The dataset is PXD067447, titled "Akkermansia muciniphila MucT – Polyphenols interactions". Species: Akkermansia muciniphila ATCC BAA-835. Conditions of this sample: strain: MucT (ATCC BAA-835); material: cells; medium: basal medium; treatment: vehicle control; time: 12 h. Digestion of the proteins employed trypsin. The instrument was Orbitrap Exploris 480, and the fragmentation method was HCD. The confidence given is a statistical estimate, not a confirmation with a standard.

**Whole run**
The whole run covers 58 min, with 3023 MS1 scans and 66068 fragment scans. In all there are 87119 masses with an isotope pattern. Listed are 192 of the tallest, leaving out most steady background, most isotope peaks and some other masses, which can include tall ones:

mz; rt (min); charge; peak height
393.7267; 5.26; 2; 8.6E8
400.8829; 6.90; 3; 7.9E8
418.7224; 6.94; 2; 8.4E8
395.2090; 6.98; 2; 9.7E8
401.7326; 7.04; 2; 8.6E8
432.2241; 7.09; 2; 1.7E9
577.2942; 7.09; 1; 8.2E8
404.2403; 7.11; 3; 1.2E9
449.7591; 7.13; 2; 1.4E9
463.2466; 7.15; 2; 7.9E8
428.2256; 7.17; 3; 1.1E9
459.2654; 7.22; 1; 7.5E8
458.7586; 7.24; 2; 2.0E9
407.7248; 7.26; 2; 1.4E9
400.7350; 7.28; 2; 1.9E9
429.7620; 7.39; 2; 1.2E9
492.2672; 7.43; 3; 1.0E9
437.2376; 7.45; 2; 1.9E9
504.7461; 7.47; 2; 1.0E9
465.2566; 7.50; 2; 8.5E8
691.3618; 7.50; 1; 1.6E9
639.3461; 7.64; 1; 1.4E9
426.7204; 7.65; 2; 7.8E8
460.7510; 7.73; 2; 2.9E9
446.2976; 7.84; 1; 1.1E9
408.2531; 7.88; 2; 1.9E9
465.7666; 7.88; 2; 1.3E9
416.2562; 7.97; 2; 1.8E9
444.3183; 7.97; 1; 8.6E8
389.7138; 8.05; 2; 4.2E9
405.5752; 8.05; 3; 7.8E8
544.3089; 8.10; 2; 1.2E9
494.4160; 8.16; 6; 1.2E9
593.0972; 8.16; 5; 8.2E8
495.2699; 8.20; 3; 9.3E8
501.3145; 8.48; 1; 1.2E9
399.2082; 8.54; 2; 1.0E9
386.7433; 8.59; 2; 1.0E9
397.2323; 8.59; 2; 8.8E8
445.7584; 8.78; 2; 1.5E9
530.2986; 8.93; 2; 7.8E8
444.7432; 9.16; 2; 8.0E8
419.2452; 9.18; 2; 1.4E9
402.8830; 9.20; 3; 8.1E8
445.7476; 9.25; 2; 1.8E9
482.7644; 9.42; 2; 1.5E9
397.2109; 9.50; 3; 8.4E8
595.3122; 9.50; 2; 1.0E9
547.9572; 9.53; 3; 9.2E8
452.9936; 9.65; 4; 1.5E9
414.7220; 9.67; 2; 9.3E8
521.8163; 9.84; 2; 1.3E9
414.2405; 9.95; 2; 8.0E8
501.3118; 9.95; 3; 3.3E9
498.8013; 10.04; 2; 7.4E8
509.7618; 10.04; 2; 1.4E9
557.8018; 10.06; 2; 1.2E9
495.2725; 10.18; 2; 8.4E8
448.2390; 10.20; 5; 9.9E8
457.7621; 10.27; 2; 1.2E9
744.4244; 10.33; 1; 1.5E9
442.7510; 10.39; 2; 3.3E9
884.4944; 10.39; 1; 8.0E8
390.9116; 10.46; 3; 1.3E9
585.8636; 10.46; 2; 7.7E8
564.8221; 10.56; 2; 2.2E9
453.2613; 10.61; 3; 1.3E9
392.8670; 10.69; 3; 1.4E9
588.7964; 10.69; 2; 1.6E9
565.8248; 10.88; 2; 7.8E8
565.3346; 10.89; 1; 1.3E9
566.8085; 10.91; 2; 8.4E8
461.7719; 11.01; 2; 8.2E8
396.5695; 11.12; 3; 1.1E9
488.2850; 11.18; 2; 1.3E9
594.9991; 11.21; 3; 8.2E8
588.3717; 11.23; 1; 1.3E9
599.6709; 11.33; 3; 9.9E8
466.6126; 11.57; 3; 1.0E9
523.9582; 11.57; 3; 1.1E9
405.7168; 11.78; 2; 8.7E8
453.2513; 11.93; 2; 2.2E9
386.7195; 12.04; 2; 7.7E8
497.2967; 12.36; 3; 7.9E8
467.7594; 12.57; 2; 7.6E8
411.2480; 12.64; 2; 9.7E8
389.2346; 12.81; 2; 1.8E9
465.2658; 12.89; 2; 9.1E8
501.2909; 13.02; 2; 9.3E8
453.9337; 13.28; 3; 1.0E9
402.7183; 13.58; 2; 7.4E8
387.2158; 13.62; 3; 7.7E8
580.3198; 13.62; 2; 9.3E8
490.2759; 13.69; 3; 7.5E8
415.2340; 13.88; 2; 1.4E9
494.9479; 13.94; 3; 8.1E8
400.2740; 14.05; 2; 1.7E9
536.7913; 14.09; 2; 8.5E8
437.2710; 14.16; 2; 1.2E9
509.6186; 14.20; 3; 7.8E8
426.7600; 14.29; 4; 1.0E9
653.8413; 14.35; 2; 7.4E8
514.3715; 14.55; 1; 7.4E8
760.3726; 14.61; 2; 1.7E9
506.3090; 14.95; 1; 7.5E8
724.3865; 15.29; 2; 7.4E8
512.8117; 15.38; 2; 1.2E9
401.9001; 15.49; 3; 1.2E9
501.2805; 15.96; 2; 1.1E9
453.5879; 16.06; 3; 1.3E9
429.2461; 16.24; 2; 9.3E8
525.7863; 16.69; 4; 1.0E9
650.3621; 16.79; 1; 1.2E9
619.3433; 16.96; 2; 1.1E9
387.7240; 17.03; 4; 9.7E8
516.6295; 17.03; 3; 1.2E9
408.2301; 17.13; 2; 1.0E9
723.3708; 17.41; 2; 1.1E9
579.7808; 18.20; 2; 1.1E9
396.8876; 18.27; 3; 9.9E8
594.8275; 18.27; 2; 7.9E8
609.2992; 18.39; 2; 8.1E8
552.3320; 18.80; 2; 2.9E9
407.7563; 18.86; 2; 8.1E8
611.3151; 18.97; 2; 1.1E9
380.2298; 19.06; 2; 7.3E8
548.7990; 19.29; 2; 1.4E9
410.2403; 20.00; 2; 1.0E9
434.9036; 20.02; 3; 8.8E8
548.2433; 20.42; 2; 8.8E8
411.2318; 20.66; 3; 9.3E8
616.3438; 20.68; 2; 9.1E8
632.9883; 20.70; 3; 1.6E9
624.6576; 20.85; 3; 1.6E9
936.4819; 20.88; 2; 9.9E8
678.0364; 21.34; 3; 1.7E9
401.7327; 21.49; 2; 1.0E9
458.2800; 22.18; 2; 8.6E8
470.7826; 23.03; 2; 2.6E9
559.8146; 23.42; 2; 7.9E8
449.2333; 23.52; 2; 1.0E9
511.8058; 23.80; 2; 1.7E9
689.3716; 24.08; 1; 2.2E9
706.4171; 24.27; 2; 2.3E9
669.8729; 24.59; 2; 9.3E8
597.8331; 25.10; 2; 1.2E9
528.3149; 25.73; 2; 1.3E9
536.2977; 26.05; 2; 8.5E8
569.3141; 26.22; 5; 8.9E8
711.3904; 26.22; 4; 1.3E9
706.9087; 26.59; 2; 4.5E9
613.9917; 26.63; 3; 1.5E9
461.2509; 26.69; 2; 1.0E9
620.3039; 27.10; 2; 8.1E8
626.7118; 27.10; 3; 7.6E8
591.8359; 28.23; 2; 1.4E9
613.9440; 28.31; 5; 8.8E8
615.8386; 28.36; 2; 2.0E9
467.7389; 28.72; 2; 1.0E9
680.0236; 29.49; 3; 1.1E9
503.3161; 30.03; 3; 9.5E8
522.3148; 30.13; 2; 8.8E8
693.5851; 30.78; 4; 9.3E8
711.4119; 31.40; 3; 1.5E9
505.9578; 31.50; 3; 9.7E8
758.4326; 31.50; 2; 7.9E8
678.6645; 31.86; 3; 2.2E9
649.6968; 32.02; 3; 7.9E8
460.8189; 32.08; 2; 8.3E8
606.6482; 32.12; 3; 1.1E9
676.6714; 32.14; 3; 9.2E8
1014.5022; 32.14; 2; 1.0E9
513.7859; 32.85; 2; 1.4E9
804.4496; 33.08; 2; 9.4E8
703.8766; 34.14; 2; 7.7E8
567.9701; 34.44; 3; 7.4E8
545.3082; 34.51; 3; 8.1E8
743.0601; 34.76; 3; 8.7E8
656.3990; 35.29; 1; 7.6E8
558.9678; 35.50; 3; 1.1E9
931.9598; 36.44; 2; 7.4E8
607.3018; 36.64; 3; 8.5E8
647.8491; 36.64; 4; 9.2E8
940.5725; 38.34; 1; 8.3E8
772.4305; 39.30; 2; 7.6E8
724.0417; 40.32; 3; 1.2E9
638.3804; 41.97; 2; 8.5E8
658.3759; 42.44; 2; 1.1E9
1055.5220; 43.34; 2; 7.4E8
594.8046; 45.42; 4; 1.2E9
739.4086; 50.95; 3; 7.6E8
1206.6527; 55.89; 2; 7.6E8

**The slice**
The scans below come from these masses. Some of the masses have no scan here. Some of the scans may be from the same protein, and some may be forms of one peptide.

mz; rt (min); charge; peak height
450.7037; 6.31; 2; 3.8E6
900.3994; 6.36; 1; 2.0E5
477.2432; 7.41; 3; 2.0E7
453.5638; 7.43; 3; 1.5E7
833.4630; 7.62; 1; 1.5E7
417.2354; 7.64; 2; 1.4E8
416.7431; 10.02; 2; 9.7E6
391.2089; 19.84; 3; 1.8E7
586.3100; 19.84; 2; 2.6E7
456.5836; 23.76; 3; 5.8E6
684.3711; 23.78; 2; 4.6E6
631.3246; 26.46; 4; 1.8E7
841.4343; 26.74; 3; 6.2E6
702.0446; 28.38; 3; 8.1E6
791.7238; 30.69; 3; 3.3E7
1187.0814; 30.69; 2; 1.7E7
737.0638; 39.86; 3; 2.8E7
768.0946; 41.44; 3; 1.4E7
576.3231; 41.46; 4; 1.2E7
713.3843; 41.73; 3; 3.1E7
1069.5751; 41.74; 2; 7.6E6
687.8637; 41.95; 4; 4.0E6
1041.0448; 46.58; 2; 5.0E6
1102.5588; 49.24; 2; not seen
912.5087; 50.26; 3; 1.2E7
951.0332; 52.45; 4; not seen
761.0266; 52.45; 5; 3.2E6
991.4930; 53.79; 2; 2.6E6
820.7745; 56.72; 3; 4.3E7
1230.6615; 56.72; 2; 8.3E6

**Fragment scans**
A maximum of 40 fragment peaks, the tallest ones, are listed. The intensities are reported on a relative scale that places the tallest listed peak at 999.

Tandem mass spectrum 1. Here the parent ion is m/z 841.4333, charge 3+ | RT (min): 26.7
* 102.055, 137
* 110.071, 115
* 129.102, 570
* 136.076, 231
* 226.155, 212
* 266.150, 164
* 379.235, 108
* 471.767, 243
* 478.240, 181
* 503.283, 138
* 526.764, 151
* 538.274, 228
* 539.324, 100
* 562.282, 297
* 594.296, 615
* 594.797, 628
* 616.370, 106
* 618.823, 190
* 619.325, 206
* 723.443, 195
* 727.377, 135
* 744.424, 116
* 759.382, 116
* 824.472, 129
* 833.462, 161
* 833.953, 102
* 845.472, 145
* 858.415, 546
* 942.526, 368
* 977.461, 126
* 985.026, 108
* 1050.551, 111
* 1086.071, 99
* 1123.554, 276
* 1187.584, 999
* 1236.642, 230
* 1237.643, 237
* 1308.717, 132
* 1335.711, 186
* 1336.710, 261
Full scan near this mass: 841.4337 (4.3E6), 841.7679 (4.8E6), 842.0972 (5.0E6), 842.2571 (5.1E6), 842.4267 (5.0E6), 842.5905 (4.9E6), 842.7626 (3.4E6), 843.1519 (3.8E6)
Proposed peptides:
1. SVRPTGEMPPALVPLNDDRMQAK - 0.90
From: DNA 3'-5' helicase (Amuc_0683, B2UPY5)
Ions assigned: 102.055 -> imm(E), 129.102 -> y1-H2O, 266.150 -> int PPA, 379.235 -> int PPAL, 478.240 -> b9++, 526.764 -> b10++, 562.282 -> b11++, 594.296 -> y10++, 594.797 -> y10++ M+1, 618.823 -> b12++, 619.325 -> b12++ M+1, 727.377 -> b7, 858.415 -> b8, 1123.554 -> b11, 1187.584 -> y10, 1236.642 -> b12, 1237.643 -> b12 M+1, 1335.711 -> b13, 1336.710 -> b13 M+1

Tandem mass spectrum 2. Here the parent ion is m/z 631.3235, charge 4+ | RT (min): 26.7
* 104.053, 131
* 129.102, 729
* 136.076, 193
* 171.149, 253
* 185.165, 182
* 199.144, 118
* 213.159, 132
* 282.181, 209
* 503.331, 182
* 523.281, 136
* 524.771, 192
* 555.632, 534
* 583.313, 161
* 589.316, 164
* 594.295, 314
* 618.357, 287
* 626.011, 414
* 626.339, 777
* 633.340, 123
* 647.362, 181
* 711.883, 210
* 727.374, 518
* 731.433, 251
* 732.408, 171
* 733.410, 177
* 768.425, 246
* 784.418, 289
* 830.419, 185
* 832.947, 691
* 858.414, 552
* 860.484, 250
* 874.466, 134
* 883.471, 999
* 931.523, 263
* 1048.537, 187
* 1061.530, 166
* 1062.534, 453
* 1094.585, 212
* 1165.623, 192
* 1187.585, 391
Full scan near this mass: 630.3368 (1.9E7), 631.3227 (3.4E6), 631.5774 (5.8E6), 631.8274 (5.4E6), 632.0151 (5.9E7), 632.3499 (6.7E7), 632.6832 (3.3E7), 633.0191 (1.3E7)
Same neutral mass as scan 1, in a different charge state and at about the same time. The peaks in common include scan 1's b7, b8, y10 and y10++.
Proposed peptides:
1. SVRPTGEMPPALVPLNDDRMQAK - 0.60
From: DNA 3'-5' helicase (Amuc_0683, B2UPY5), if the peptide is right
Ions assigned: 104.053 -> imm(M), 129.102 -> y1-H2O, 282.181 -> int PAL, 523.281 -> y14+++, 555.632 -> y15+++, 594.295 -> y10++, 727.374 -> b7, 784.418 -> y14++, 830.419 -> a8, 832.947 -> y15++, 858.414 -> b8, 1187.585 -> y10
Likely also present: KTEIEKAYAELDKVTR (3+), giving 503.331 -> y4, 618.357 -> y5, 860.484 -> y7, 931.523 -> y8, 1094.585 -> y9, 1165.623 -> y10

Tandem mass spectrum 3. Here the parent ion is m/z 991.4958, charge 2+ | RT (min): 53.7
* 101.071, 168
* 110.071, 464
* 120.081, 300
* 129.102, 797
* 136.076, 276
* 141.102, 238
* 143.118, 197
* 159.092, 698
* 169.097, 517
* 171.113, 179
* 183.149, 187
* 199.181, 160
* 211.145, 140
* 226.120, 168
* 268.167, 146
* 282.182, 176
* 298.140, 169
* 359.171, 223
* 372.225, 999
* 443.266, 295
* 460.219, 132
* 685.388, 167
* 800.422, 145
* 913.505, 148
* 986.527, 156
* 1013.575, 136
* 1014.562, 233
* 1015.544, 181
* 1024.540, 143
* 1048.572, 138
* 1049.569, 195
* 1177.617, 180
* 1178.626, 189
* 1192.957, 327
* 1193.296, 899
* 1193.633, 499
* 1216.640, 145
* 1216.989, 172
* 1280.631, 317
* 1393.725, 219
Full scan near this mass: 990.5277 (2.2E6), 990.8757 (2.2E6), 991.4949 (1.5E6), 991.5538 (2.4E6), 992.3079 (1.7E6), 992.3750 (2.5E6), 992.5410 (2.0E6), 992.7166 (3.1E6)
Proposed peptides:
1. TAWTQLCYTLDELAPAGK with an M+1 precursor - 0.99
From: DNA 3'-5' helicase (Amuc_0683, B2UPY5)
Ions assigned: 101.071 -> imm(Q), 129.102 -> y1-H2O, 136.076 -> imm(Y), 159.092 -> imm(W), 226.120 -> int PAG, 282.182 -> int LAP, 359.171 -> b3, 372.225 -> y4, 443.266 -> y5, 460.219 -> b4, 685.388 -> y7, 800.422 -> y8, 913.505 -> y9, 1014.562 -> y10, 1177.617 -> y11, 1178.626 -> y11 M+1, 1280.631 -> y12, 1393.725 -> y13

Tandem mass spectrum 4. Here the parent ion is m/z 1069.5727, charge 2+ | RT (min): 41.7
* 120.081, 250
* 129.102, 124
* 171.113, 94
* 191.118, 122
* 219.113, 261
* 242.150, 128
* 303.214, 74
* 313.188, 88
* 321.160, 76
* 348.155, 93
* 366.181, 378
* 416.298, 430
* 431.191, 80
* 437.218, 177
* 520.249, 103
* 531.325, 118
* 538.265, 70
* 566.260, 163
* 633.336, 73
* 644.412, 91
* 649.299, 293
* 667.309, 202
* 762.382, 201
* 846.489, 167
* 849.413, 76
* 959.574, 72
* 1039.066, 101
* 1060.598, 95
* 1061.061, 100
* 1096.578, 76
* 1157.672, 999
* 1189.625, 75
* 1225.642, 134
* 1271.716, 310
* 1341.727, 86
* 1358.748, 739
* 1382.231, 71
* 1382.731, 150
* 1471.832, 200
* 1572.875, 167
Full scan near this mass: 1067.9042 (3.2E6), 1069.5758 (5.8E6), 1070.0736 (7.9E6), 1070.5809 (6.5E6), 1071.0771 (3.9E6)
Proposed peptides:
1. AFFAETISNPTLCVLDIRK - 0.99
From: O-acetylhomoserine/O-acetylserine sulfhydrylase (Amuc_0790, B2UQ89)
Ions assigned: 120.081 -> imm(F), 129.102 -> y1-H2O, 191.118 -> a2, 219.113 -> b2, 303.214 -> y2, 348.155 -> int FAE, 366.181 -> b3, 416.298 -> y3, 437.218 -> b4, 531.325 -> y4, 538.265 -> a5, 566.260 -> b5, 644.412 -> y5, 649.299 -> b6-H2O, 667.309 -> b6, 762.382 -> b7-H2O, 846.489 -> y7, 849.413 -> b8-H2O, 959.574 -> y8, 1061.061 -> prec-NH3++, 1157.672 -> y10, 1271.716 -> y11, 1341.727 -> y12-NH3, 1358.748 -> y12, 1471.832 -> y13, 1572.875 -> y14

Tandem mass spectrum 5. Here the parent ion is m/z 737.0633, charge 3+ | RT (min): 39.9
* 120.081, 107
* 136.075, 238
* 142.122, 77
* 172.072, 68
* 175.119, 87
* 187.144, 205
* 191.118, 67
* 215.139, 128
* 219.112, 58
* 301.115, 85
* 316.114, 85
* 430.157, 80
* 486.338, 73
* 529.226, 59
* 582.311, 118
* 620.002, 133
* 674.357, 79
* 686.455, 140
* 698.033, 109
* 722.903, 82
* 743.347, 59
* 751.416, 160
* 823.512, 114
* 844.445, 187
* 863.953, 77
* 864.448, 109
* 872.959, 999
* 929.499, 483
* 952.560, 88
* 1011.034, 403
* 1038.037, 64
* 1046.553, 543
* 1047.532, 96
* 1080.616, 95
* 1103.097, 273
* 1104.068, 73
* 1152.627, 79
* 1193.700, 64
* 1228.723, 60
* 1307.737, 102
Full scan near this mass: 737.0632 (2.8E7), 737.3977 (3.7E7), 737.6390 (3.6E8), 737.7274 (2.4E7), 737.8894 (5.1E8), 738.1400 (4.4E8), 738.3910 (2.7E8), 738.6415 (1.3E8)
Proposed peptides: no confident match

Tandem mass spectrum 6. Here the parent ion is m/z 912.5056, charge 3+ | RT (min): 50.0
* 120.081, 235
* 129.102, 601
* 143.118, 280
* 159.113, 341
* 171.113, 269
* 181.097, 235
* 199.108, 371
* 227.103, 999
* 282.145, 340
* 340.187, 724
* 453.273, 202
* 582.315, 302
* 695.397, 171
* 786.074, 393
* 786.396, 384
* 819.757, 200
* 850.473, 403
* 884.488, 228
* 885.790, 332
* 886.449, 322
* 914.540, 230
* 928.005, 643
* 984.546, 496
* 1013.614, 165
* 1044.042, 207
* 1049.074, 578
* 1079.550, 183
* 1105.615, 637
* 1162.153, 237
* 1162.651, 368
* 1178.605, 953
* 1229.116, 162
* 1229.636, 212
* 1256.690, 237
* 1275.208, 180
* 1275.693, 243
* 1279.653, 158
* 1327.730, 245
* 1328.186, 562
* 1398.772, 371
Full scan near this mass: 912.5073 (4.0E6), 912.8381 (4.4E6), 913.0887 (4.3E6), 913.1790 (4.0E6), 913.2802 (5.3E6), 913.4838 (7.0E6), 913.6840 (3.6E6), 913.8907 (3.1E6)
Proposed peptides:
1. SVPEILELSNAAIAANEVQIEKQLR - 0.99
From: DNA 3'-5' helicase (Amuc_0683, B2UPY5)
Ions assigned: 159.113 -> a2, 340.187 -> int PEI, 453.273 -> int PEIL, 582.315 -> int PEILE, 695.397 -> int PEILEL, 850.473 -> y23+++, 884.488 -> y16++, 914.540 -> y7, 928.005 -> y17++, 984.546 -> y18++, 1013.614 -> y8, 1049.074 -> y19++, 1105.615 -> y20++, 1162.153 -> y21++, 1162.651 -> y21++ M+1, 1256.690 -> y10, 1275.208 -> y23++, 1327.730 -> y11, 1398.772 -> y12

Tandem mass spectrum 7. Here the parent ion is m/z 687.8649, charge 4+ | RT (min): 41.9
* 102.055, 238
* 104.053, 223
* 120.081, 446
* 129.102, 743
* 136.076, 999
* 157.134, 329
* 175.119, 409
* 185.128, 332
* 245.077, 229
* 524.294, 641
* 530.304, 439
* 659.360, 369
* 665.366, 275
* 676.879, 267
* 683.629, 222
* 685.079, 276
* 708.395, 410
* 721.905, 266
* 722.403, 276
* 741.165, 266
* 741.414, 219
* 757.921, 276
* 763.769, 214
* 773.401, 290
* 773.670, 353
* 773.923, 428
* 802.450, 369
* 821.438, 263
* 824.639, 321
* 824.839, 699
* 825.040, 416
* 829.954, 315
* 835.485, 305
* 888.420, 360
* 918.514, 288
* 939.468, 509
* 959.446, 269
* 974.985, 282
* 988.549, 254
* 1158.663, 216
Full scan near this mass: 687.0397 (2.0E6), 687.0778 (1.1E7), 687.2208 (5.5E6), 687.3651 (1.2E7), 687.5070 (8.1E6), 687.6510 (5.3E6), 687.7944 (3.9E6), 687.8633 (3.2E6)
Proposed peptides:
1. STRFPKPEVLSSLFSLADNEGANIR - 0.90
From: DNA 3'-5' helicase (Amuc_0683, B2UPY5)
Ions assigned: 102.055 -> imm(E), 120.081 -> imm(F), 175.119 -> y1, 530.304 -> y5, 659.360 -> y6, 665.366 -> b12++, 721.905 -> b13++, 722.403 -> b13++ M+1, 773.401 -> y7, 829.954 -> b15-H2O++, 888.420 -> y8, 959.446 -> y9

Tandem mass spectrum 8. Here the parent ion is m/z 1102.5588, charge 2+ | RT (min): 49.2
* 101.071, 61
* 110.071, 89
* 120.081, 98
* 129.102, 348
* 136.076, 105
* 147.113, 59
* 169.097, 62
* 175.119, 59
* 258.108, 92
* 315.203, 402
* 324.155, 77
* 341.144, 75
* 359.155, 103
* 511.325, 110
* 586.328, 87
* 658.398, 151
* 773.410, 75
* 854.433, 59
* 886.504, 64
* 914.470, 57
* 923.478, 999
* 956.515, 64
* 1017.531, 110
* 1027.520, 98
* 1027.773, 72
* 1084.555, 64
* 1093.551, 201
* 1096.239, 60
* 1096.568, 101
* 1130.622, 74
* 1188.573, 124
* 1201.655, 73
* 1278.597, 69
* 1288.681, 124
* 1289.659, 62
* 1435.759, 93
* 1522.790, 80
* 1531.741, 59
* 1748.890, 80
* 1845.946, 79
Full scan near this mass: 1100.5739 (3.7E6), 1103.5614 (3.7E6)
Proposed peptides:
1. QETPPESFSALMLDFPVPAK - 0.99
From: DNA 3'-5' helicase (Amuc_0683, B2UPY5)
Ions assigned: 101.071 -> a1, 120.081 -> imm(F), 129.102 -> y1-H2O, 147.113 -> y1, 169.097 -> int PA, 258.108 -> b2, 315.203 -> y3, 324.155 -> int PPE, 341.144 -> b3-H2O, 359.155 -> b3, 511.325 -> y5, 658.398 -> y6, 773.410 -> y7, 886.504 -> y8, 914.470 -> y17-H2O++, 923.478 -> y17++, 1017.531 -> y9, 1093.551 -> prec-H2O++, 1130.622 -> y10, 1201.655 -> y11, 1288.681 -> y12, 1435.759 -> y13, 1522.790 -> y14, 1748.890 -> y16, 1845.946 -> y17

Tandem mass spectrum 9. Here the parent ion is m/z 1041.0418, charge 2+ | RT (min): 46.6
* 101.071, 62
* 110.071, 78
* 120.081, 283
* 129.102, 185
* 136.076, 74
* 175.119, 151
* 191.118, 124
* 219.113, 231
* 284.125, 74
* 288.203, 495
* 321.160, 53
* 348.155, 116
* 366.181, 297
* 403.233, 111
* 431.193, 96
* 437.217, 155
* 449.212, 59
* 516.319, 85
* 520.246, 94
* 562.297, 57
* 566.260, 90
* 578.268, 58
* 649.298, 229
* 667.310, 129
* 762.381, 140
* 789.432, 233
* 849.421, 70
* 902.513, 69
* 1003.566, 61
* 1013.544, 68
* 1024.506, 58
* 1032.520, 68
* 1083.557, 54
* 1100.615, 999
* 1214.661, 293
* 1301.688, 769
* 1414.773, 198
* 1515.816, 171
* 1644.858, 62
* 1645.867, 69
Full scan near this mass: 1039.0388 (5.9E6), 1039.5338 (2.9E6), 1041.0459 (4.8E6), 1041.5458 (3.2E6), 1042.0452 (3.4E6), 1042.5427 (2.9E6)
Against scan 4, the neutral mass is about 57.06 Da lighter. Shared peaks include that scan's b2, b3, b4, b5 and b6. Moved by the same mass: that scan's y7 to 789.432 (y6 here), y8 to 902.513 (y7 here), y10 to 1100.615 (y9 here), y11 to 1214.661 (y10 here), y12 to 1301.688 (y11 here).
Proposed peptides:
1. AFFAETISNPTLC[+71.0371]VLDIR - 0.75
From: O-acetylhomoserine/O-acetylserine sulfhydrylase (Amuc_0790, B2UQ89), if the peptide is right
Ions assigned: 120.081 -> imm(F), 175.119 -> y1, 191.118 -> a2, 219.113 -> b2, 288.203 -> y2, 348.155 -> int FAE, 366.181 -> b3, 403.233 -> y3, 437.217 -> b4, 516.319 -> y4, 566.260 -> b5, 649.298 -> b6-H2O, 667.310 -> b6, 762.381 -> b7-H2O, 789.432 -> y6, 849.421 -> b8-H2O, 902.513 -> y7, 1003.566 -> y8, 1032.520 -> prec-NH3++, 1100.615 -> y9, 1214.661 -> y10, 1301.688 -> y11, 1414.773 -> y12, 1515.816 -> y13, 1644.858 -> y14, 1645.867 -> y14 M+1

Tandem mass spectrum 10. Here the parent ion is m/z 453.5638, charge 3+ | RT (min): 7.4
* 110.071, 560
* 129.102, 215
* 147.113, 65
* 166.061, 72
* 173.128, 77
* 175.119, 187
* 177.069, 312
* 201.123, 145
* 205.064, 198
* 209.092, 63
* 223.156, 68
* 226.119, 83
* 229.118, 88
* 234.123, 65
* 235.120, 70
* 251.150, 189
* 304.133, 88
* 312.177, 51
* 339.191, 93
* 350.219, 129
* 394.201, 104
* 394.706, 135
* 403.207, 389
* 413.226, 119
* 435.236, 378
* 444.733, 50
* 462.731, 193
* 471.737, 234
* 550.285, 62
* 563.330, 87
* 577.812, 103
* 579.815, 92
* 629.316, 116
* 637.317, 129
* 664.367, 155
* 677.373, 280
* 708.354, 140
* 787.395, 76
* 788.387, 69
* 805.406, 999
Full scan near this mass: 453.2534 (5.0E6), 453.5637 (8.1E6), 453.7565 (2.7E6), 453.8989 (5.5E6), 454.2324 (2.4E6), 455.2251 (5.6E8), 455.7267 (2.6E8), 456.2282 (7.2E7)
Proposed peptides:
1. TCVLHPASHTHR - 0.99
From: O-acetylhomoserine/O-acetylserine sulfhydrylase (Amuc_0790, B2UQ89)
Ions assigned: 110.071 -> imm(H), 175.119 -> y1, 177.069 -> a2, 205.064 -> b2, 223.156 -> int LH-CO, 235.120 -> int HP, 251.150 -> int LH, 304.133 -> b3, 312.177 -> y2, 350.219 -> int VLH, 394.201 -> y7-H2O++, 403.207 -> y7++, 413.226 -> y3, 462.731 -> y8-H2O++, 471.737 -> y8++, 550.285 -> y4, 577.812 -> y10++, 629.316 -> y11++, 637.317 -> y5, 708.354 -> y6, 787.395 -> y7-H2O, 788.387 -> y7-NH3, 805.406 -> y7

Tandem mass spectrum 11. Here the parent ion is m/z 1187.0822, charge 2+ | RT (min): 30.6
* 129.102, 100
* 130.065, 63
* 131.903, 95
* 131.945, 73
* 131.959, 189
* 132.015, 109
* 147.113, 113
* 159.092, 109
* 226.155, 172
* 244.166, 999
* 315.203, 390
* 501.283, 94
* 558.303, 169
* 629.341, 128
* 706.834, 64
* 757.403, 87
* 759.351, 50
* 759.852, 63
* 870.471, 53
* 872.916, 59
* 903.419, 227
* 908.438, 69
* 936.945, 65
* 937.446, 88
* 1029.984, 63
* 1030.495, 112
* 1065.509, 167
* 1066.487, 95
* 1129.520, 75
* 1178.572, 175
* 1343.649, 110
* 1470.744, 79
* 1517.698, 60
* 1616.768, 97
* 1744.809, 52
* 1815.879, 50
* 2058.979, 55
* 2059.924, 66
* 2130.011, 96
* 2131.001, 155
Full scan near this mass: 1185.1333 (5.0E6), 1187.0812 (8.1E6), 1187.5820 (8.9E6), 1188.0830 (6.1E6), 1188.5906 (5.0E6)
Proposed peptides:
1. MMNQELRPETLC[+71.0371]VQAGWAPK - 0.90
From: O-acetylhomoserine/O-acetylserine sulfhydrylase (Amuc_0790, B2UQ89)
Ions assigned: 129.102 -> y1-H2O, 147.113 -> y1, 159.092 -> imm(W), 226.155 -> y2-H2O, 244.166 -> y2, 315.203 -> y3, 501.283 -> y4, 558.303 -> y5, 629.341 -> y6, 757.403 -> y7, 759.351 -> b12++, 759.852 -> b12++ M+1, 870.471 -> y15++, 872.916 -> b14++, 903.419 -> b7, 908.438 -> b15++, 936.945 -> b16++, 937.446 -> b16++ M+1, 1029.984 -> b17++, 1030.495 -> b17++ M+1, 1065.509 -> b18++, 1129.520 -> b9, 1178.572 -> prec-NH3++, 1343.649 -> b11, 1470.744 -> y13, 1517.698 -> b12, 1616.768 -> b13, 1744.809 -> b14, 1815.879 -> b15, 2058.979 -> b17, 2130.011 -> b18, 2131.001 -> b18 M+1

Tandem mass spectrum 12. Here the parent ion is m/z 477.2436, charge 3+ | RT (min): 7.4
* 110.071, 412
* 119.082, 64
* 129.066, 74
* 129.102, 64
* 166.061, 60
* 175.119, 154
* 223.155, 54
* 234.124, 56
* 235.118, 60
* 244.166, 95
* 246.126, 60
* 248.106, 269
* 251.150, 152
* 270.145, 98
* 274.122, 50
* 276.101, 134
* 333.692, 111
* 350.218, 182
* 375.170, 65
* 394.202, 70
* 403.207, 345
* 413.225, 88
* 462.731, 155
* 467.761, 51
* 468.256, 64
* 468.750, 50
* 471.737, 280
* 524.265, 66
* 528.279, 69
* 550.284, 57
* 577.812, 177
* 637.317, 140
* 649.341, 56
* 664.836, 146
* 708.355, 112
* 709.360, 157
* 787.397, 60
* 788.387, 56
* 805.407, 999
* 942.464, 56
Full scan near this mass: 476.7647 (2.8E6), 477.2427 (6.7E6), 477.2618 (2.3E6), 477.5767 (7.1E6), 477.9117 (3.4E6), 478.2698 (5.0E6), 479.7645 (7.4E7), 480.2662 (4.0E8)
Compared with scan 10, this peptide measures about 71.04 Da heavier. Shared peaks include scan 10's y3, y4, y5, y6, y7, y7++, y8++ and y10++. Moved by the same mass, divided by the ion's charge: that scan's b2 to 276.101, b3 to 375.170, y11++ to 664.836.
Proposed peptides:
1. TC[+71.0371]VLHPASHTHR - 0.90
From: O-acetylhomoserine/O-acetylserine sulfhydrylase (Amuc_0790, B2UQ89)
Ions assigned: 110.071 -> imm(H), 175.119 -> y1, 223.155 -> int LH-CO, 235.118 -> int HP, 246.126 -> int C[+71.0371]V-CO, 248.106 -> a2, 251.150 -> int LH, 274.122 -> int C[+71.0371]V, 276.101 -> b2, 350.218 -> int VLH, 375.170 -> b3, 394.202 -> y7-H2O++, 403.207 -> y7++, 413.225 -> y3, 462.731 -> y8-H2O++, 471.737 -> y8++, 524.265 -> int C[+71.0371]VLH, 528.279 -> y9++, 550.284 -> y4, 577.812 -> y10++, 637.317 -> y5, 664.836 -> y11++, 708.355 -> y6, 787.397 -> y7-H2O, 788.387 -> y7-NH3, 805.407 -> y7, 942.464 -> y8

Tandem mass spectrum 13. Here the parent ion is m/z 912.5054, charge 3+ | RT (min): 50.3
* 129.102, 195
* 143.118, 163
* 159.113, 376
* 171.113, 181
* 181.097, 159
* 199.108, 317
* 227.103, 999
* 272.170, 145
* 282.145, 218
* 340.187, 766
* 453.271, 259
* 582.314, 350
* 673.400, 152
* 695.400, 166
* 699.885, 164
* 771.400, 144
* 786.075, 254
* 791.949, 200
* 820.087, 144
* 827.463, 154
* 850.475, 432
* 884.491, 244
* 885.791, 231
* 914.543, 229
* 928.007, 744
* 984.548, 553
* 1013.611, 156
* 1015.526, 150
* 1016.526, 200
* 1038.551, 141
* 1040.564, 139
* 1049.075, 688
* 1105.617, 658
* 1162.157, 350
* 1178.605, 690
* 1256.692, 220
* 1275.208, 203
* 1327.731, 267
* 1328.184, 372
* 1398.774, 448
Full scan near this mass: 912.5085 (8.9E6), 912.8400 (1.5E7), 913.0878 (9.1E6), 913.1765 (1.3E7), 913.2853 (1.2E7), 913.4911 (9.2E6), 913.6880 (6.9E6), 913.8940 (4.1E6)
Same precursor as scan 6 and at about the same time. Shared peaks include scan 6's y16++, y17++, y18++, y19++, y20++, y21++, y23++ and y23+++.
Proposed peptides:
1. SVPEILELSNAAIAANEVQIEKQLR - 0.99
From: DNA 3'-5' helicase (Amuc_0683, B2UPY5)
Ions assigned: 159.113 -> a2, 199.108 -> int PE-CO, 227.103 -> int PE, 340.187 -> int PEI, 453.271 -> int PEIL, 582.314 -> int PEILE, 673.400 -> y5, 695.400 -> int PEILEL, 699.885 -> y12++, 791.949 -> y14++, 827.463 -> y15++, 850.475 -> y23+++, 884.491 -> y16++, 914.543 -> y7, 928.007 -> y17++, 984.548 -> y18++, 1013.611 -> y8, 1040.564 -> y19-NH3++, 1049.075 -> y19++, 1105.617 -> y20++, 1162.157 -> y21++, 1256.692 -> y10, 1275.208 -> y23++, 1327.731 -> y11, 1398.774 -> y12

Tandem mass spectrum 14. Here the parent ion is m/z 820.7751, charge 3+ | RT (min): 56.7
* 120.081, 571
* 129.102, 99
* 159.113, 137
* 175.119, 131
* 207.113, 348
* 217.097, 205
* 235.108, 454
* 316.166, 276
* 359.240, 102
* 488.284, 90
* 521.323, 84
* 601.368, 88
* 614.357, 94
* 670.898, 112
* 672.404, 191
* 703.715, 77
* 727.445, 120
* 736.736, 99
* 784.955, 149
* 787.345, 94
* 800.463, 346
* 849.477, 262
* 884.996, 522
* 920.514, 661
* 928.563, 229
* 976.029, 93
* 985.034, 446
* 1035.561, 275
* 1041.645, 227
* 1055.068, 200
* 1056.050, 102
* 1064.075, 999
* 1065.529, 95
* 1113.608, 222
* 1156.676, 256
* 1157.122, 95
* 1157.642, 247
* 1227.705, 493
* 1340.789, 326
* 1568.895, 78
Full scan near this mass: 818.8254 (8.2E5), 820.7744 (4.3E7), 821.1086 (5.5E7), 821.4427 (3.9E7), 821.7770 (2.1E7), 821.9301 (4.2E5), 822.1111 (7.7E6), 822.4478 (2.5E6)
Proposed peptides:
1. FSVGTEAAEDIIADLKQALEAIR - 0.99
From: O-acetylhomoserine/O-acetylserine sulfhydrylase (Amuc_0790, B2UQ89)
Ions assigned: 120.081 -> imm(F), 175.119 -> y1, 207.113 -> a2, 217.097 -> b2-H2O, 235.108 -> b2, 316.166 -> b3-H2O, 359.240 -> y3, 488.284 -> y4, 521.323 -> y9++, 601.368 -> y5, 614.357 -> y11++, 670.898 -> y12++, 672.404 -> y6, 727.445 -> y13++, 784.955 -> y14++, 800.463 -> y7, 849.477 -> y15++, 884.996 -> y16++, 920.514 -> y17++, 928.563 -> y8, 976.029 -> y18-H2O++, 985.034 -> y18++, 1035.561 -> y19++, 1041.645 -> y9, 1055.068 -> y20-H2O++, 1064.075 -> y20++, 1113.608 -> y21++, 1156.676 -> y10, 1157.122 -> y22++, 1227.705 -> y11, 1340.789 -> y12, 1568.895 -> y14

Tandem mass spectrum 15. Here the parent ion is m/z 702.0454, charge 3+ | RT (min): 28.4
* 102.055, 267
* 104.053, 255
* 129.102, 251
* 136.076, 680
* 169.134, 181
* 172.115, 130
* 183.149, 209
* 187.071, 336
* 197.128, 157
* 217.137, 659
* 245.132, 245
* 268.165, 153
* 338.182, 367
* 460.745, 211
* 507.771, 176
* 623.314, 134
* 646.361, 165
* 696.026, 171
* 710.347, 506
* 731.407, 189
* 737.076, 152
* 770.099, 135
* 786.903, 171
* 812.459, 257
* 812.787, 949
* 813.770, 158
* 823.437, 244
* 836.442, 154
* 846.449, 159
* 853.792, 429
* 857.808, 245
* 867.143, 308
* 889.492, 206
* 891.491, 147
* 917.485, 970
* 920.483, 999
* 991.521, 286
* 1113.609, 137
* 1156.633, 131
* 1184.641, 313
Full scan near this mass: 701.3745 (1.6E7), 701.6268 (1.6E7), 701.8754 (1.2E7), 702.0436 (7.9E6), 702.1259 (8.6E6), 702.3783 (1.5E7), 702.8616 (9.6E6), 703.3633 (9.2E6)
Proposed peptides:
1. YVIRQDAAPVAPISGIDYR - 0.99
From: DNA 3'-5' helicase (Amuc_0683, B2UPY5)
Ions assigned: 136.076 -> imm(Y), 169.134 -> int PV-CO, 187.071 -> int DA, 197.128 -> int PV, 245.132 -> b2-H2O, 268.165 -> int APV, 338.182 -> y2, 460.745 -> y8++, 507.771 -> b9++, 623.314 -> y5, 710.347 -> y6, 786.903 -> y15++, 823.437 -> y7, 846.449 -> b7, 889.492 -> a8, 917.485 -> b8, 920.483 -> y8, 991.521 -> y9, 1113.609 -> b10, 1184.641 -> b11

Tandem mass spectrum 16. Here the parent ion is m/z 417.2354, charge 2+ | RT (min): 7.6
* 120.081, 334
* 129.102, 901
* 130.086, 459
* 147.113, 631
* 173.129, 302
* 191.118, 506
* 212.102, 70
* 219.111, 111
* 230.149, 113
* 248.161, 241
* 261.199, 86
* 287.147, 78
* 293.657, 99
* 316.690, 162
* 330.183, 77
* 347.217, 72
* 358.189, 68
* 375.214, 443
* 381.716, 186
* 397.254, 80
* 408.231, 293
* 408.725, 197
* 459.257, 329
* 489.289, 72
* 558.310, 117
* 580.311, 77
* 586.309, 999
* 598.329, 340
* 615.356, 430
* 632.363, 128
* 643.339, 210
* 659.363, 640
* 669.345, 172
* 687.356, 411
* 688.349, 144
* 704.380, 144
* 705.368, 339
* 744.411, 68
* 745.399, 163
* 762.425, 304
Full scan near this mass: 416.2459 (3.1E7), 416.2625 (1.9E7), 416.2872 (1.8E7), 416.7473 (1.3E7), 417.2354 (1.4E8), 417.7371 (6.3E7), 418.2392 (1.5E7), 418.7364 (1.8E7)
Proposed peptides:
1. AFRPNTK - 0.99
From: O-acetylhomoserine/O-acetylserine sulfhydrylase (Amuc_0790, B2UQ89)
Ions assigned: 120.081 -> imm(F), 129.102 -> y1-H2O, 130.086 -> y1-NH3, 147.113 -> y1, 191.118 -> a2, 212.102 -> int PN, 219.111 -> b2, 230.149 -> y2-H2O, 248.161 -> y2, 293.657 -> b5++, 347.217 -> a3, 358.189 -> b3-NH3, 375.214 -> b3, 381.716 -> y6++, 408.231 -> prec-H2O++, 408.725 -> prec-NH3++, 459.257 -> y4, 586.309 -> b5, 598.329 -> y5-NH3, 615.356 -> y5, 659.363 -> a6, 669.345 -> b6-H2O, 687.356 -> b6, 744.411 -> y6-H2O, 745.399 -> y6-NH3, 762.425 -> y6

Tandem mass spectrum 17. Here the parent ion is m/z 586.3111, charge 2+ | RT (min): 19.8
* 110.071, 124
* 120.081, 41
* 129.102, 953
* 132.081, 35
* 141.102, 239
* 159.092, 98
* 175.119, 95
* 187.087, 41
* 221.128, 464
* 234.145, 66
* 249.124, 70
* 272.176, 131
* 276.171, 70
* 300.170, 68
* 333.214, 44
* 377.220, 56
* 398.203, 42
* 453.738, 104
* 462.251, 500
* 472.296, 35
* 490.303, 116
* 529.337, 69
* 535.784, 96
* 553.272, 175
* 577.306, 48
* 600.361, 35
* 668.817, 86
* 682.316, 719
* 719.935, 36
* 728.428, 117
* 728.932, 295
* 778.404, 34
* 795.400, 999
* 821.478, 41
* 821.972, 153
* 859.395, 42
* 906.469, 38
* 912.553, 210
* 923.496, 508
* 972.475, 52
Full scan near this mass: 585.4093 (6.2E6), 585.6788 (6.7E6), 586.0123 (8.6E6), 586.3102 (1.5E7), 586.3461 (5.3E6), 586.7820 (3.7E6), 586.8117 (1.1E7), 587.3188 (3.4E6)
Proposed peptides:
1. TFKIETNYR - 0.99
From: DNA 3'-5' helicase (Amuc_0683, B2UPY5)
Ions assigned: 120.081 -> imm(F), 175.119 -> y1, 221.128 -> a2, 249.124 -> b2, 276.171 -> int FK, 377.220 -> b3, 398.203 -> y6++, 453.738 -> y7-NH3++, 462.251 -> y7++, 472.296 -> b4-H2O, 490.303 -> b4, 535.784 -> y8++, 553.272 -> y4, 577.306 -> prec-H2O++, 682.316 -> y5, 795.400 -> y6, 906.469 -> y7-NH3, 923.496 -> y7

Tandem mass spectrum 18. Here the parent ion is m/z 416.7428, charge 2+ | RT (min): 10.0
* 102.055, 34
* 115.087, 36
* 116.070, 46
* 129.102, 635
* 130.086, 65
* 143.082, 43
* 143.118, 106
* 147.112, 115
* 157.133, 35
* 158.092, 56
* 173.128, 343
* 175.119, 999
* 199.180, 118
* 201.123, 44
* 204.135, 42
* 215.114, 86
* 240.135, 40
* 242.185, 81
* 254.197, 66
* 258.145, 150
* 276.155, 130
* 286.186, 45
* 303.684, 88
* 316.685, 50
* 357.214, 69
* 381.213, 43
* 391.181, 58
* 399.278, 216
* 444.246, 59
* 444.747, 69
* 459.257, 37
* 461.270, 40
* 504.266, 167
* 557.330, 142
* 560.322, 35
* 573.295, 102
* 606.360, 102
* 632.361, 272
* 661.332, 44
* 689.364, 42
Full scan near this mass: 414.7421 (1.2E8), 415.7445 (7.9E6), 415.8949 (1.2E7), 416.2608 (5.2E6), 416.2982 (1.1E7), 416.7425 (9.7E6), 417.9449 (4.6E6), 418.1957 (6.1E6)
Proposed peptides:
1. SLKLDEK - 0.99
From: DNA 3'-5' helicase (Amuc_0683, B2UPY5)
Ions assigned: 102.055 -> imm(E), 129.102 -> y1-H2O, 130.086 -> y1-NH3, 147.112 -> y1, 173.128 -> a2, 201.123 -> b2, 258.145 -> y2-H2O, 276.155 -> y2, 316.685 -> y5++, 357.214 -> int KLD, 391.181 -> y3, 504.266 -> y4, 557.330 -> b5, 632.361 -> y5

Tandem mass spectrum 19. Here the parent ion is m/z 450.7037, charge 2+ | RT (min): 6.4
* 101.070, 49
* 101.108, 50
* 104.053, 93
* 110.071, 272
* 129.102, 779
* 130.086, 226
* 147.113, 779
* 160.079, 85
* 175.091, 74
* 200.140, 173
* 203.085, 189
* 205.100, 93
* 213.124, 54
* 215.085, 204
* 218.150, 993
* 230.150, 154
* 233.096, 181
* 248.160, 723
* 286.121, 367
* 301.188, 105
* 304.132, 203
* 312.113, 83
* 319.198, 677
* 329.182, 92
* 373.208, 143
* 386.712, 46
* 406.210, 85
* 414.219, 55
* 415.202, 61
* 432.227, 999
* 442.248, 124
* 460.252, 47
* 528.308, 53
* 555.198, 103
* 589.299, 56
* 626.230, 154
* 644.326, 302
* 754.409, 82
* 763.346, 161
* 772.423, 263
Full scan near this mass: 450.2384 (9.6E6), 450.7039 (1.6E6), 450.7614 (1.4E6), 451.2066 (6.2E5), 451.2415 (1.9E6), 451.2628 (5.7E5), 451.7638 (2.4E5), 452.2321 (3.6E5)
Proposed peptides:
1. HC[+71.0371]ENAQK - 0.90
From: O-acetylhomoserine/O-acetylserine sulfhydrylase (Amuc_0790, B2UQ89)
Ions assigned: 101.070 -> imm(Q), 101.108 -> imm(K), 110.071 -> imm(H), 129.102 -> y1-H2O, 130.086 -> y1-NH3, 147.113 -> y1, 312.113 -> b2, 329.182 -> y3-NH3, 460.252 -> y4, 555.198 -> b4, 589.299 -> y5, 626.230 -> b5, 763.346 -> y6

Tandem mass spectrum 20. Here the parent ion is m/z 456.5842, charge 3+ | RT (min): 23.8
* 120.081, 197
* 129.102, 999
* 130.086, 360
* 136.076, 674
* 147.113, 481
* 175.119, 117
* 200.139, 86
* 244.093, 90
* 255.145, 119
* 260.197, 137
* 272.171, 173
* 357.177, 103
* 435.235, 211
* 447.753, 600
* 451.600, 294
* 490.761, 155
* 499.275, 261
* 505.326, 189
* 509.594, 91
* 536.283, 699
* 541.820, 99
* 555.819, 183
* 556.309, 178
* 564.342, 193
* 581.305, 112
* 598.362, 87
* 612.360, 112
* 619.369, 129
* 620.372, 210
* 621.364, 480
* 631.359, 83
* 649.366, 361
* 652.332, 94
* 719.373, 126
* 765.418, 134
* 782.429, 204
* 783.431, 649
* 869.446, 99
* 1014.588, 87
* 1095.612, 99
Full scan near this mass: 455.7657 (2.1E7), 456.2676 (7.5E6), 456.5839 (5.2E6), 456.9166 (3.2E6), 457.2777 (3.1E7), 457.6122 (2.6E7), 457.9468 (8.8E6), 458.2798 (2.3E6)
Proposed peptides:
1. AKDQLYLTYPR - 0.99
From: DNA 3'-5' helicase (Amuc_0683, B2UPY5)
Ions assigned: 136.076 -> imm(Y), 175.119 -> y1, 200.139 -> b2, 255.145 -> y2-NH3, 272.171 -> y2, 357.177 -> int DQL, 435.235 -> y3, 536.283 -> y4, 556.309 -> b5, 631.359 -> y5-H2O, 649.366 -> y5, 719.373 -> b6

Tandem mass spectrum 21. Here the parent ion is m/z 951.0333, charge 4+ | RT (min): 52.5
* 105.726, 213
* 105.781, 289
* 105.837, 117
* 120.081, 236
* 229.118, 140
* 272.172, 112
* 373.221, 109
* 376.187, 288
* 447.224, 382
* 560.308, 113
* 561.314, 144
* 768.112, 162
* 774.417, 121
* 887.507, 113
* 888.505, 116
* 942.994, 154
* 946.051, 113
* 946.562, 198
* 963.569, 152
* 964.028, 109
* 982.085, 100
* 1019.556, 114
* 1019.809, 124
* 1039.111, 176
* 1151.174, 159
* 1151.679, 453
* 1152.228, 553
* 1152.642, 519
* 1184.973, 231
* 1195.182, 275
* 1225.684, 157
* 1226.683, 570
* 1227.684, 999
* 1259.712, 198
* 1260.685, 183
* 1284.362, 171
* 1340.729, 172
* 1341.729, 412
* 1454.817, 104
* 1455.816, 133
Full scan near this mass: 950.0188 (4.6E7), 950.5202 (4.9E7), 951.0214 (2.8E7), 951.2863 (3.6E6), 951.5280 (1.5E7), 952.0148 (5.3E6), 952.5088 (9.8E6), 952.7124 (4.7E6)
Proposed peptides:
1. ATVQLMRDLGSIQSPQNAFLLNLGLETLHLRVPR - 0.60
From: O-acetylhomoserine/O-acetylserine sulfhydrylase (Amuc_0790, B2UQ89), if the peptide is right
Ions assigned: 120.081 -> imm(F), 272.172 -> y2, 946.051 -> y16++, 946.562 -> y16++ M+1, 1151.174 -> y20++
Likely also present: DLFALNPELLEASITPR (2+), giving 229.118 -> b2, 373.221 -> y3, 376.187 -> b3, 447.224 -> b4, 560.308 -> b5, 1225.684 -> y11

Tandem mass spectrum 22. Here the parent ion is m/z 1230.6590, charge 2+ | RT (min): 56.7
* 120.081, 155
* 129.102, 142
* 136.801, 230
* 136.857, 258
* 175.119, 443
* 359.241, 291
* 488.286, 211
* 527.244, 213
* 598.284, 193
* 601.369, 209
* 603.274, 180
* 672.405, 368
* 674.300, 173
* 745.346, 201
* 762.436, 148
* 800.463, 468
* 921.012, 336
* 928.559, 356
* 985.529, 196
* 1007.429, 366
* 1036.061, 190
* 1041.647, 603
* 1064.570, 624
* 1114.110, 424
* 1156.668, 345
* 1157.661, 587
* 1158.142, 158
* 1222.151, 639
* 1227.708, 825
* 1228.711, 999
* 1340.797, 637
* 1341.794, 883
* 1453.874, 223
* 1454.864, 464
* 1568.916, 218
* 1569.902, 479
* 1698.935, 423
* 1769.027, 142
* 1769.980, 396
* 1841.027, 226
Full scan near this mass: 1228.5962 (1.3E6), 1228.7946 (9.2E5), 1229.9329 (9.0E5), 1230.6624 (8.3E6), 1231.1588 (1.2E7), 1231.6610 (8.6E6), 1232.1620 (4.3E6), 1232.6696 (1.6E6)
The same neutral mass as scan 14, at another charge and at about the same time. Shared peaks include scan 14's y6, y7, y8, y9, y10, y11, y12 and y14.
Proposed peptides:
1. FSVGTEAAEDIIADLKQALEAIR - 0.99
From: O-acetylhomoserine/O-acetylserine sulfhydrylase (Amuc_0790, B2UQ89)
Ions assigned: 120.081 -> imm(F), 175.119 -> y1, 359.241 -> y3, 488.286 -> y4, 601.369 -> y5, 603.274 -> b6-H2O, 672.405 -> y6, 745.346 -> b8-H2O, 800.463 -> y7, 928.559 -> y8, 1007.429 -> b10, 1041.647 -> y9, 1156.668 -> y10, 1222.151 -> prec-NH3++, 1227.708 -> y11, 1228.711 -> y11 M+1, 1340.797 -> y12, 1341.794 -> y12 M+1, 1453.874 -> y13, 1568.916 -> y14

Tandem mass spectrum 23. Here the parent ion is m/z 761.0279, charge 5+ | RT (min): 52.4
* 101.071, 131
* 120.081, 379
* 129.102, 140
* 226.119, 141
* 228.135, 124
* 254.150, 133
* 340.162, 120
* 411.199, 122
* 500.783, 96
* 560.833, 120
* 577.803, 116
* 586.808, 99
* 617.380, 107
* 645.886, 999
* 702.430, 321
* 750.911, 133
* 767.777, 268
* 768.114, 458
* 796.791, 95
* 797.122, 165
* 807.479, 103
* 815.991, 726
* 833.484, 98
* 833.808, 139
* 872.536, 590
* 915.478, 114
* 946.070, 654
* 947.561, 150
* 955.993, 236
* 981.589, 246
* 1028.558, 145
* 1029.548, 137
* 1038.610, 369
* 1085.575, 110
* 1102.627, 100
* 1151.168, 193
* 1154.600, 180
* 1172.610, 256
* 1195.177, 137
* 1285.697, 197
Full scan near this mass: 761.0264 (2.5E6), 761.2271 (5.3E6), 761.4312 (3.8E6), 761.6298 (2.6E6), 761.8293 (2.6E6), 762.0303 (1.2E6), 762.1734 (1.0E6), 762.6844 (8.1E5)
Proposed peptides:
1. ATVQLMRDLGSIQSPQNAFLLNLGLETLHLRVPR - 0.99
From: O-acetylhomoserine/O-acetylserine sulfhydrylase (Amuc_0790, B2UQ89)
Ions assigned: 101.071 -> imm(Q), 120.081 -> imm(F), 226.119 -> int PQ, 228.135 -> int VQ, 254.150 -> b3-H2O, 340.162 -> int PQN, 411.199 -> int PQNA, 560.833 -> y9++, 577.803 -> b11-H2O++, 586.808 -> b11++, 617.380 -> y10++, 645.886 -> y11++, 702.430 -> y12++, 767.777 -> y20+++, 768.114 -> y20+++ M+1, 796.791 -> y21+++, 797.122 -> y21+++ M+1, 807.479 -> y14-NH3++, 815.991 -> y14++, 872.536 -> y15++, 915.478 -> b8, 946.070 -> y16++, 955.993 -> b18++, 981.589 -> y17++, 1028.558 -> b9, 1038.610 -> y18++, 1085.575 -> b10, 1102.627 -> y19++, 1151.168 -> y20++, 1154.600 -> b11-H2O, 1172.610 -> b11, 1285.697 -> b12

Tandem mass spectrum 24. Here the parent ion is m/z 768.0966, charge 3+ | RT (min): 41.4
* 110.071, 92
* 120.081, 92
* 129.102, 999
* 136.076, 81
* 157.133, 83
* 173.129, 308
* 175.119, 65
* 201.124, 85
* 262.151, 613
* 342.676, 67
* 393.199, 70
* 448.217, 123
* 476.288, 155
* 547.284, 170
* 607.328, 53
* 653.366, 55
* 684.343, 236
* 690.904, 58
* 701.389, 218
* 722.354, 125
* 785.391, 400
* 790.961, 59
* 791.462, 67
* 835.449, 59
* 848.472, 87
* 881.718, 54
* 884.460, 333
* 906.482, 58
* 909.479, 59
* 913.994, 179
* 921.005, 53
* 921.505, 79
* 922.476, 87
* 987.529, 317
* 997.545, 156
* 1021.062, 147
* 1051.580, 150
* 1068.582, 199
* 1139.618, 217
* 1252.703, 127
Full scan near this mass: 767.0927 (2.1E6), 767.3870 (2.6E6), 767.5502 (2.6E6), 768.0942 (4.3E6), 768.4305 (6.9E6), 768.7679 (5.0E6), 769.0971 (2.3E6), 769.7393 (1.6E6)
Proposed peptides:
1. SIKFMDSLKLAAIVTHVADSR - 0.99
From: O-acetylhomoserine/O-acetylserine sulfhydrylase (Amuc_0790, B2UQ89)
Ions assigned: 110.071 -> imm(H), 120.081 -> imm(F), 173.129 -> a2, 175.119 -> y1, 201.124 -> b2, 262.151 -> y2, 342.676 -> y6++, 393.199 -> y7++, 448.217 -> y4, 476.288 -> b4, 547.284 -> y5, 607.328 -> b5, 653.366 -> b12++, 684.343 -> y6, 690.904 -> y13++, 701.389 -> b13-NH3++, 722.354 -> b6, 785.391 -> y7, 790.961 -> y15++, 791.462 -> y15++ M+1, 848.472 -> y16++, 884.460 -> y8, 913.994 -> y17++, 922.476 -> b8, 987.529 -> y18++, 997.545 -> y9, 1021.062 -> b19++, 1051.580 -> y19++, 1068.582 -> y10, 1139.618 -> y11, 1252.703 -> y12

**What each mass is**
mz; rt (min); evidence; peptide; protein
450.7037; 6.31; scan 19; HC[+71.0371]ENAQK; O-acetylhomoserine/O-acetylserine sulfhydrylase (B2UQ89)
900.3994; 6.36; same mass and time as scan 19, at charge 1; HC[+71.0371]ENAQK; O-acetylhomoserine/O-acetylserine sulfhydrylase (B2UQ89)
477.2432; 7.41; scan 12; TC[+71.0371]VLHPASHTHR; O-acetylhomoserine/O-acetylserine sulfhydrylase (B2UQ89)
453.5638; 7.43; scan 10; TCVLHPASHTHR; O-acetylhomoserine/O-acetylserine sulfhydrylase (B2UQ89)
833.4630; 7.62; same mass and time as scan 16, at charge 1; AFRPNTK; O-acetylhomoserine/O-acetylserine sulfhydrylase (B2UQ89)
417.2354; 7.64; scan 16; AFRPNTK; O-acetylhomoserine/O-acetylserine sulfhydrylase (B2UQ89)
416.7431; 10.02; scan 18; SLKLDEK; DNA 3'-5' helicase (B2UPY5)
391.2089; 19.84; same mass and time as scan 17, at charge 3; TFKIETNYR; DNA 3'-5' helicase (B2UPY5)
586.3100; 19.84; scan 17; TFKIETNYR; DNA 3'-5' helicase (B2UPY5)
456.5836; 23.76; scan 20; AKDQLYLTYPR; DNA 3'-5' helicase (B2UPY5)
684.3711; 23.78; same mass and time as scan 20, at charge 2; AKDQLYLTYPR; DNA 3'-5' helicase (B2UPY5)
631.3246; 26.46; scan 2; SVRPTGEMPPALVPLNDDRMQAK (uncertain); DNA 3'-5' helicase (B2UPY5), if the peptide is right
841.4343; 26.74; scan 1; SVRPTGEMPPALVPLNDDRMQAK; DNA 3'-5' helicase (B2UPY5)
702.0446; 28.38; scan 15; YVIRQDAAPVAPISGIDYR; DNA 3'-5' helicase (B2UPY5)
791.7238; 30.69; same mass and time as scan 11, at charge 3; MMNQELRPETLC[+71.0371]VQAGWAPK; O-acetylhomoserine/O-acetylserine sulfhydrylase (B2UQ89)
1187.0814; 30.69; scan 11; MMNQELRPETLC[+71.0371]VQAGWAPK; O-acetylhomoserine/O-acetylserine sulfhydrylase (B2UQ89)
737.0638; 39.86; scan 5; unknown; -
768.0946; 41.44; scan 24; SIKFMDSLKLAAIVTHVADSR; O-acetylhomoserine/O-acetylserine sulfhydrylase (B2UQ89)
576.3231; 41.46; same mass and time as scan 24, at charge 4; SIKFMDSLKLAAIVTHVADSR; O-acetylhomoserine/O-acetylserine sulfhydrylase (B2UQ89)
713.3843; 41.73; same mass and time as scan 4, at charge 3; AFFAETISNPTLCVLDIRK; O-acetylhomoserine/O-acetylserine sulfhydrylase (B2UQ89)
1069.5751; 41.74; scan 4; AFFAETISNPTLCVLDIRK; O-acetylhomoserine/O-acetylserine sulfhydrylase (B2UQ89)
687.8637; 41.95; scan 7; STRFPKPEVLSSLFSLADNEGANIR; DNA 3'-5' helicase (B2UPY5)
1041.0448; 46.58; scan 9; AFFAETISNPTLC[+71.0371]VLDIR (uncertain); O-acetylhomoserine/O-acetylserine sulfhydrylase (B2UQ89), if the peptide is right
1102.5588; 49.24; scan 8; QETPPESFSALMLDFPVPAK; DNA 3'-5' helicase (B2UPY5)
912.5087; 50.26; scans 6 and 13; SVPEILELSNAAIAANEVQIEKQLR; DNA 3'-5' helicase (B2UPY5)
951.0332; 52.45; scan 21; ATVQLMRDLGSIQSPQNAFLLNLGLETLHLRVPR (uncertain); O-acetylhomoserine/O-acetylserine sulfhydrylase (B2UQ89), if the peptide is right
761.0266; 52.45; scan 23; ATVQLMRDLGSIQSPQNAFLLNLGLETLHLRVPR; O-acetylhomoserine/O-acetylserine sulfhydrylase (B2UQ89)
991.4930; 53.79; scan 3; TAWTQLCYTLDELAPAGK with an M+1 precursor; DNA 3'-5' helicase (B2UPY5)
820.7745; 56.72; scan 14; FSVGTEAAEDIIADLKQALEAIR; O-acetylhomoserine/O-acetylserine sulfhydrylase (B2UQ89)
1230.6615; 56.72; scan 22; FSVGTEAAEDIIADLKQALEAIR; O-acetylhomoserine/O-acetylserine sulfhydrylase (B2UQ89)

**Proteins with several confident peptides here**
- Scans 1, 3, 6, 7, 8, 13, 15, 17, 18 and 20: 9 peptides of DNA 3'-5' helicase (Amuc_0683, B2UPY5). These scans cover residues 5-23, 144-175, 298-354, 460-479, 482-499 and 627-637 of its 669 residues. Scan 2 may belong here too.
- Scans 4, 10, 11, 12, 14, 16, 19, 22, 23 and 24: 8 peptides of O-acetylhomoserine/O-acetylserine sulfhydrylase (Amuc_0790, B2UQ89). These scans cover residues 4-23, 147-172, 268-308, 360-392 and 411-433 of its 433 residues. Scans 9 and 21 may belong here too.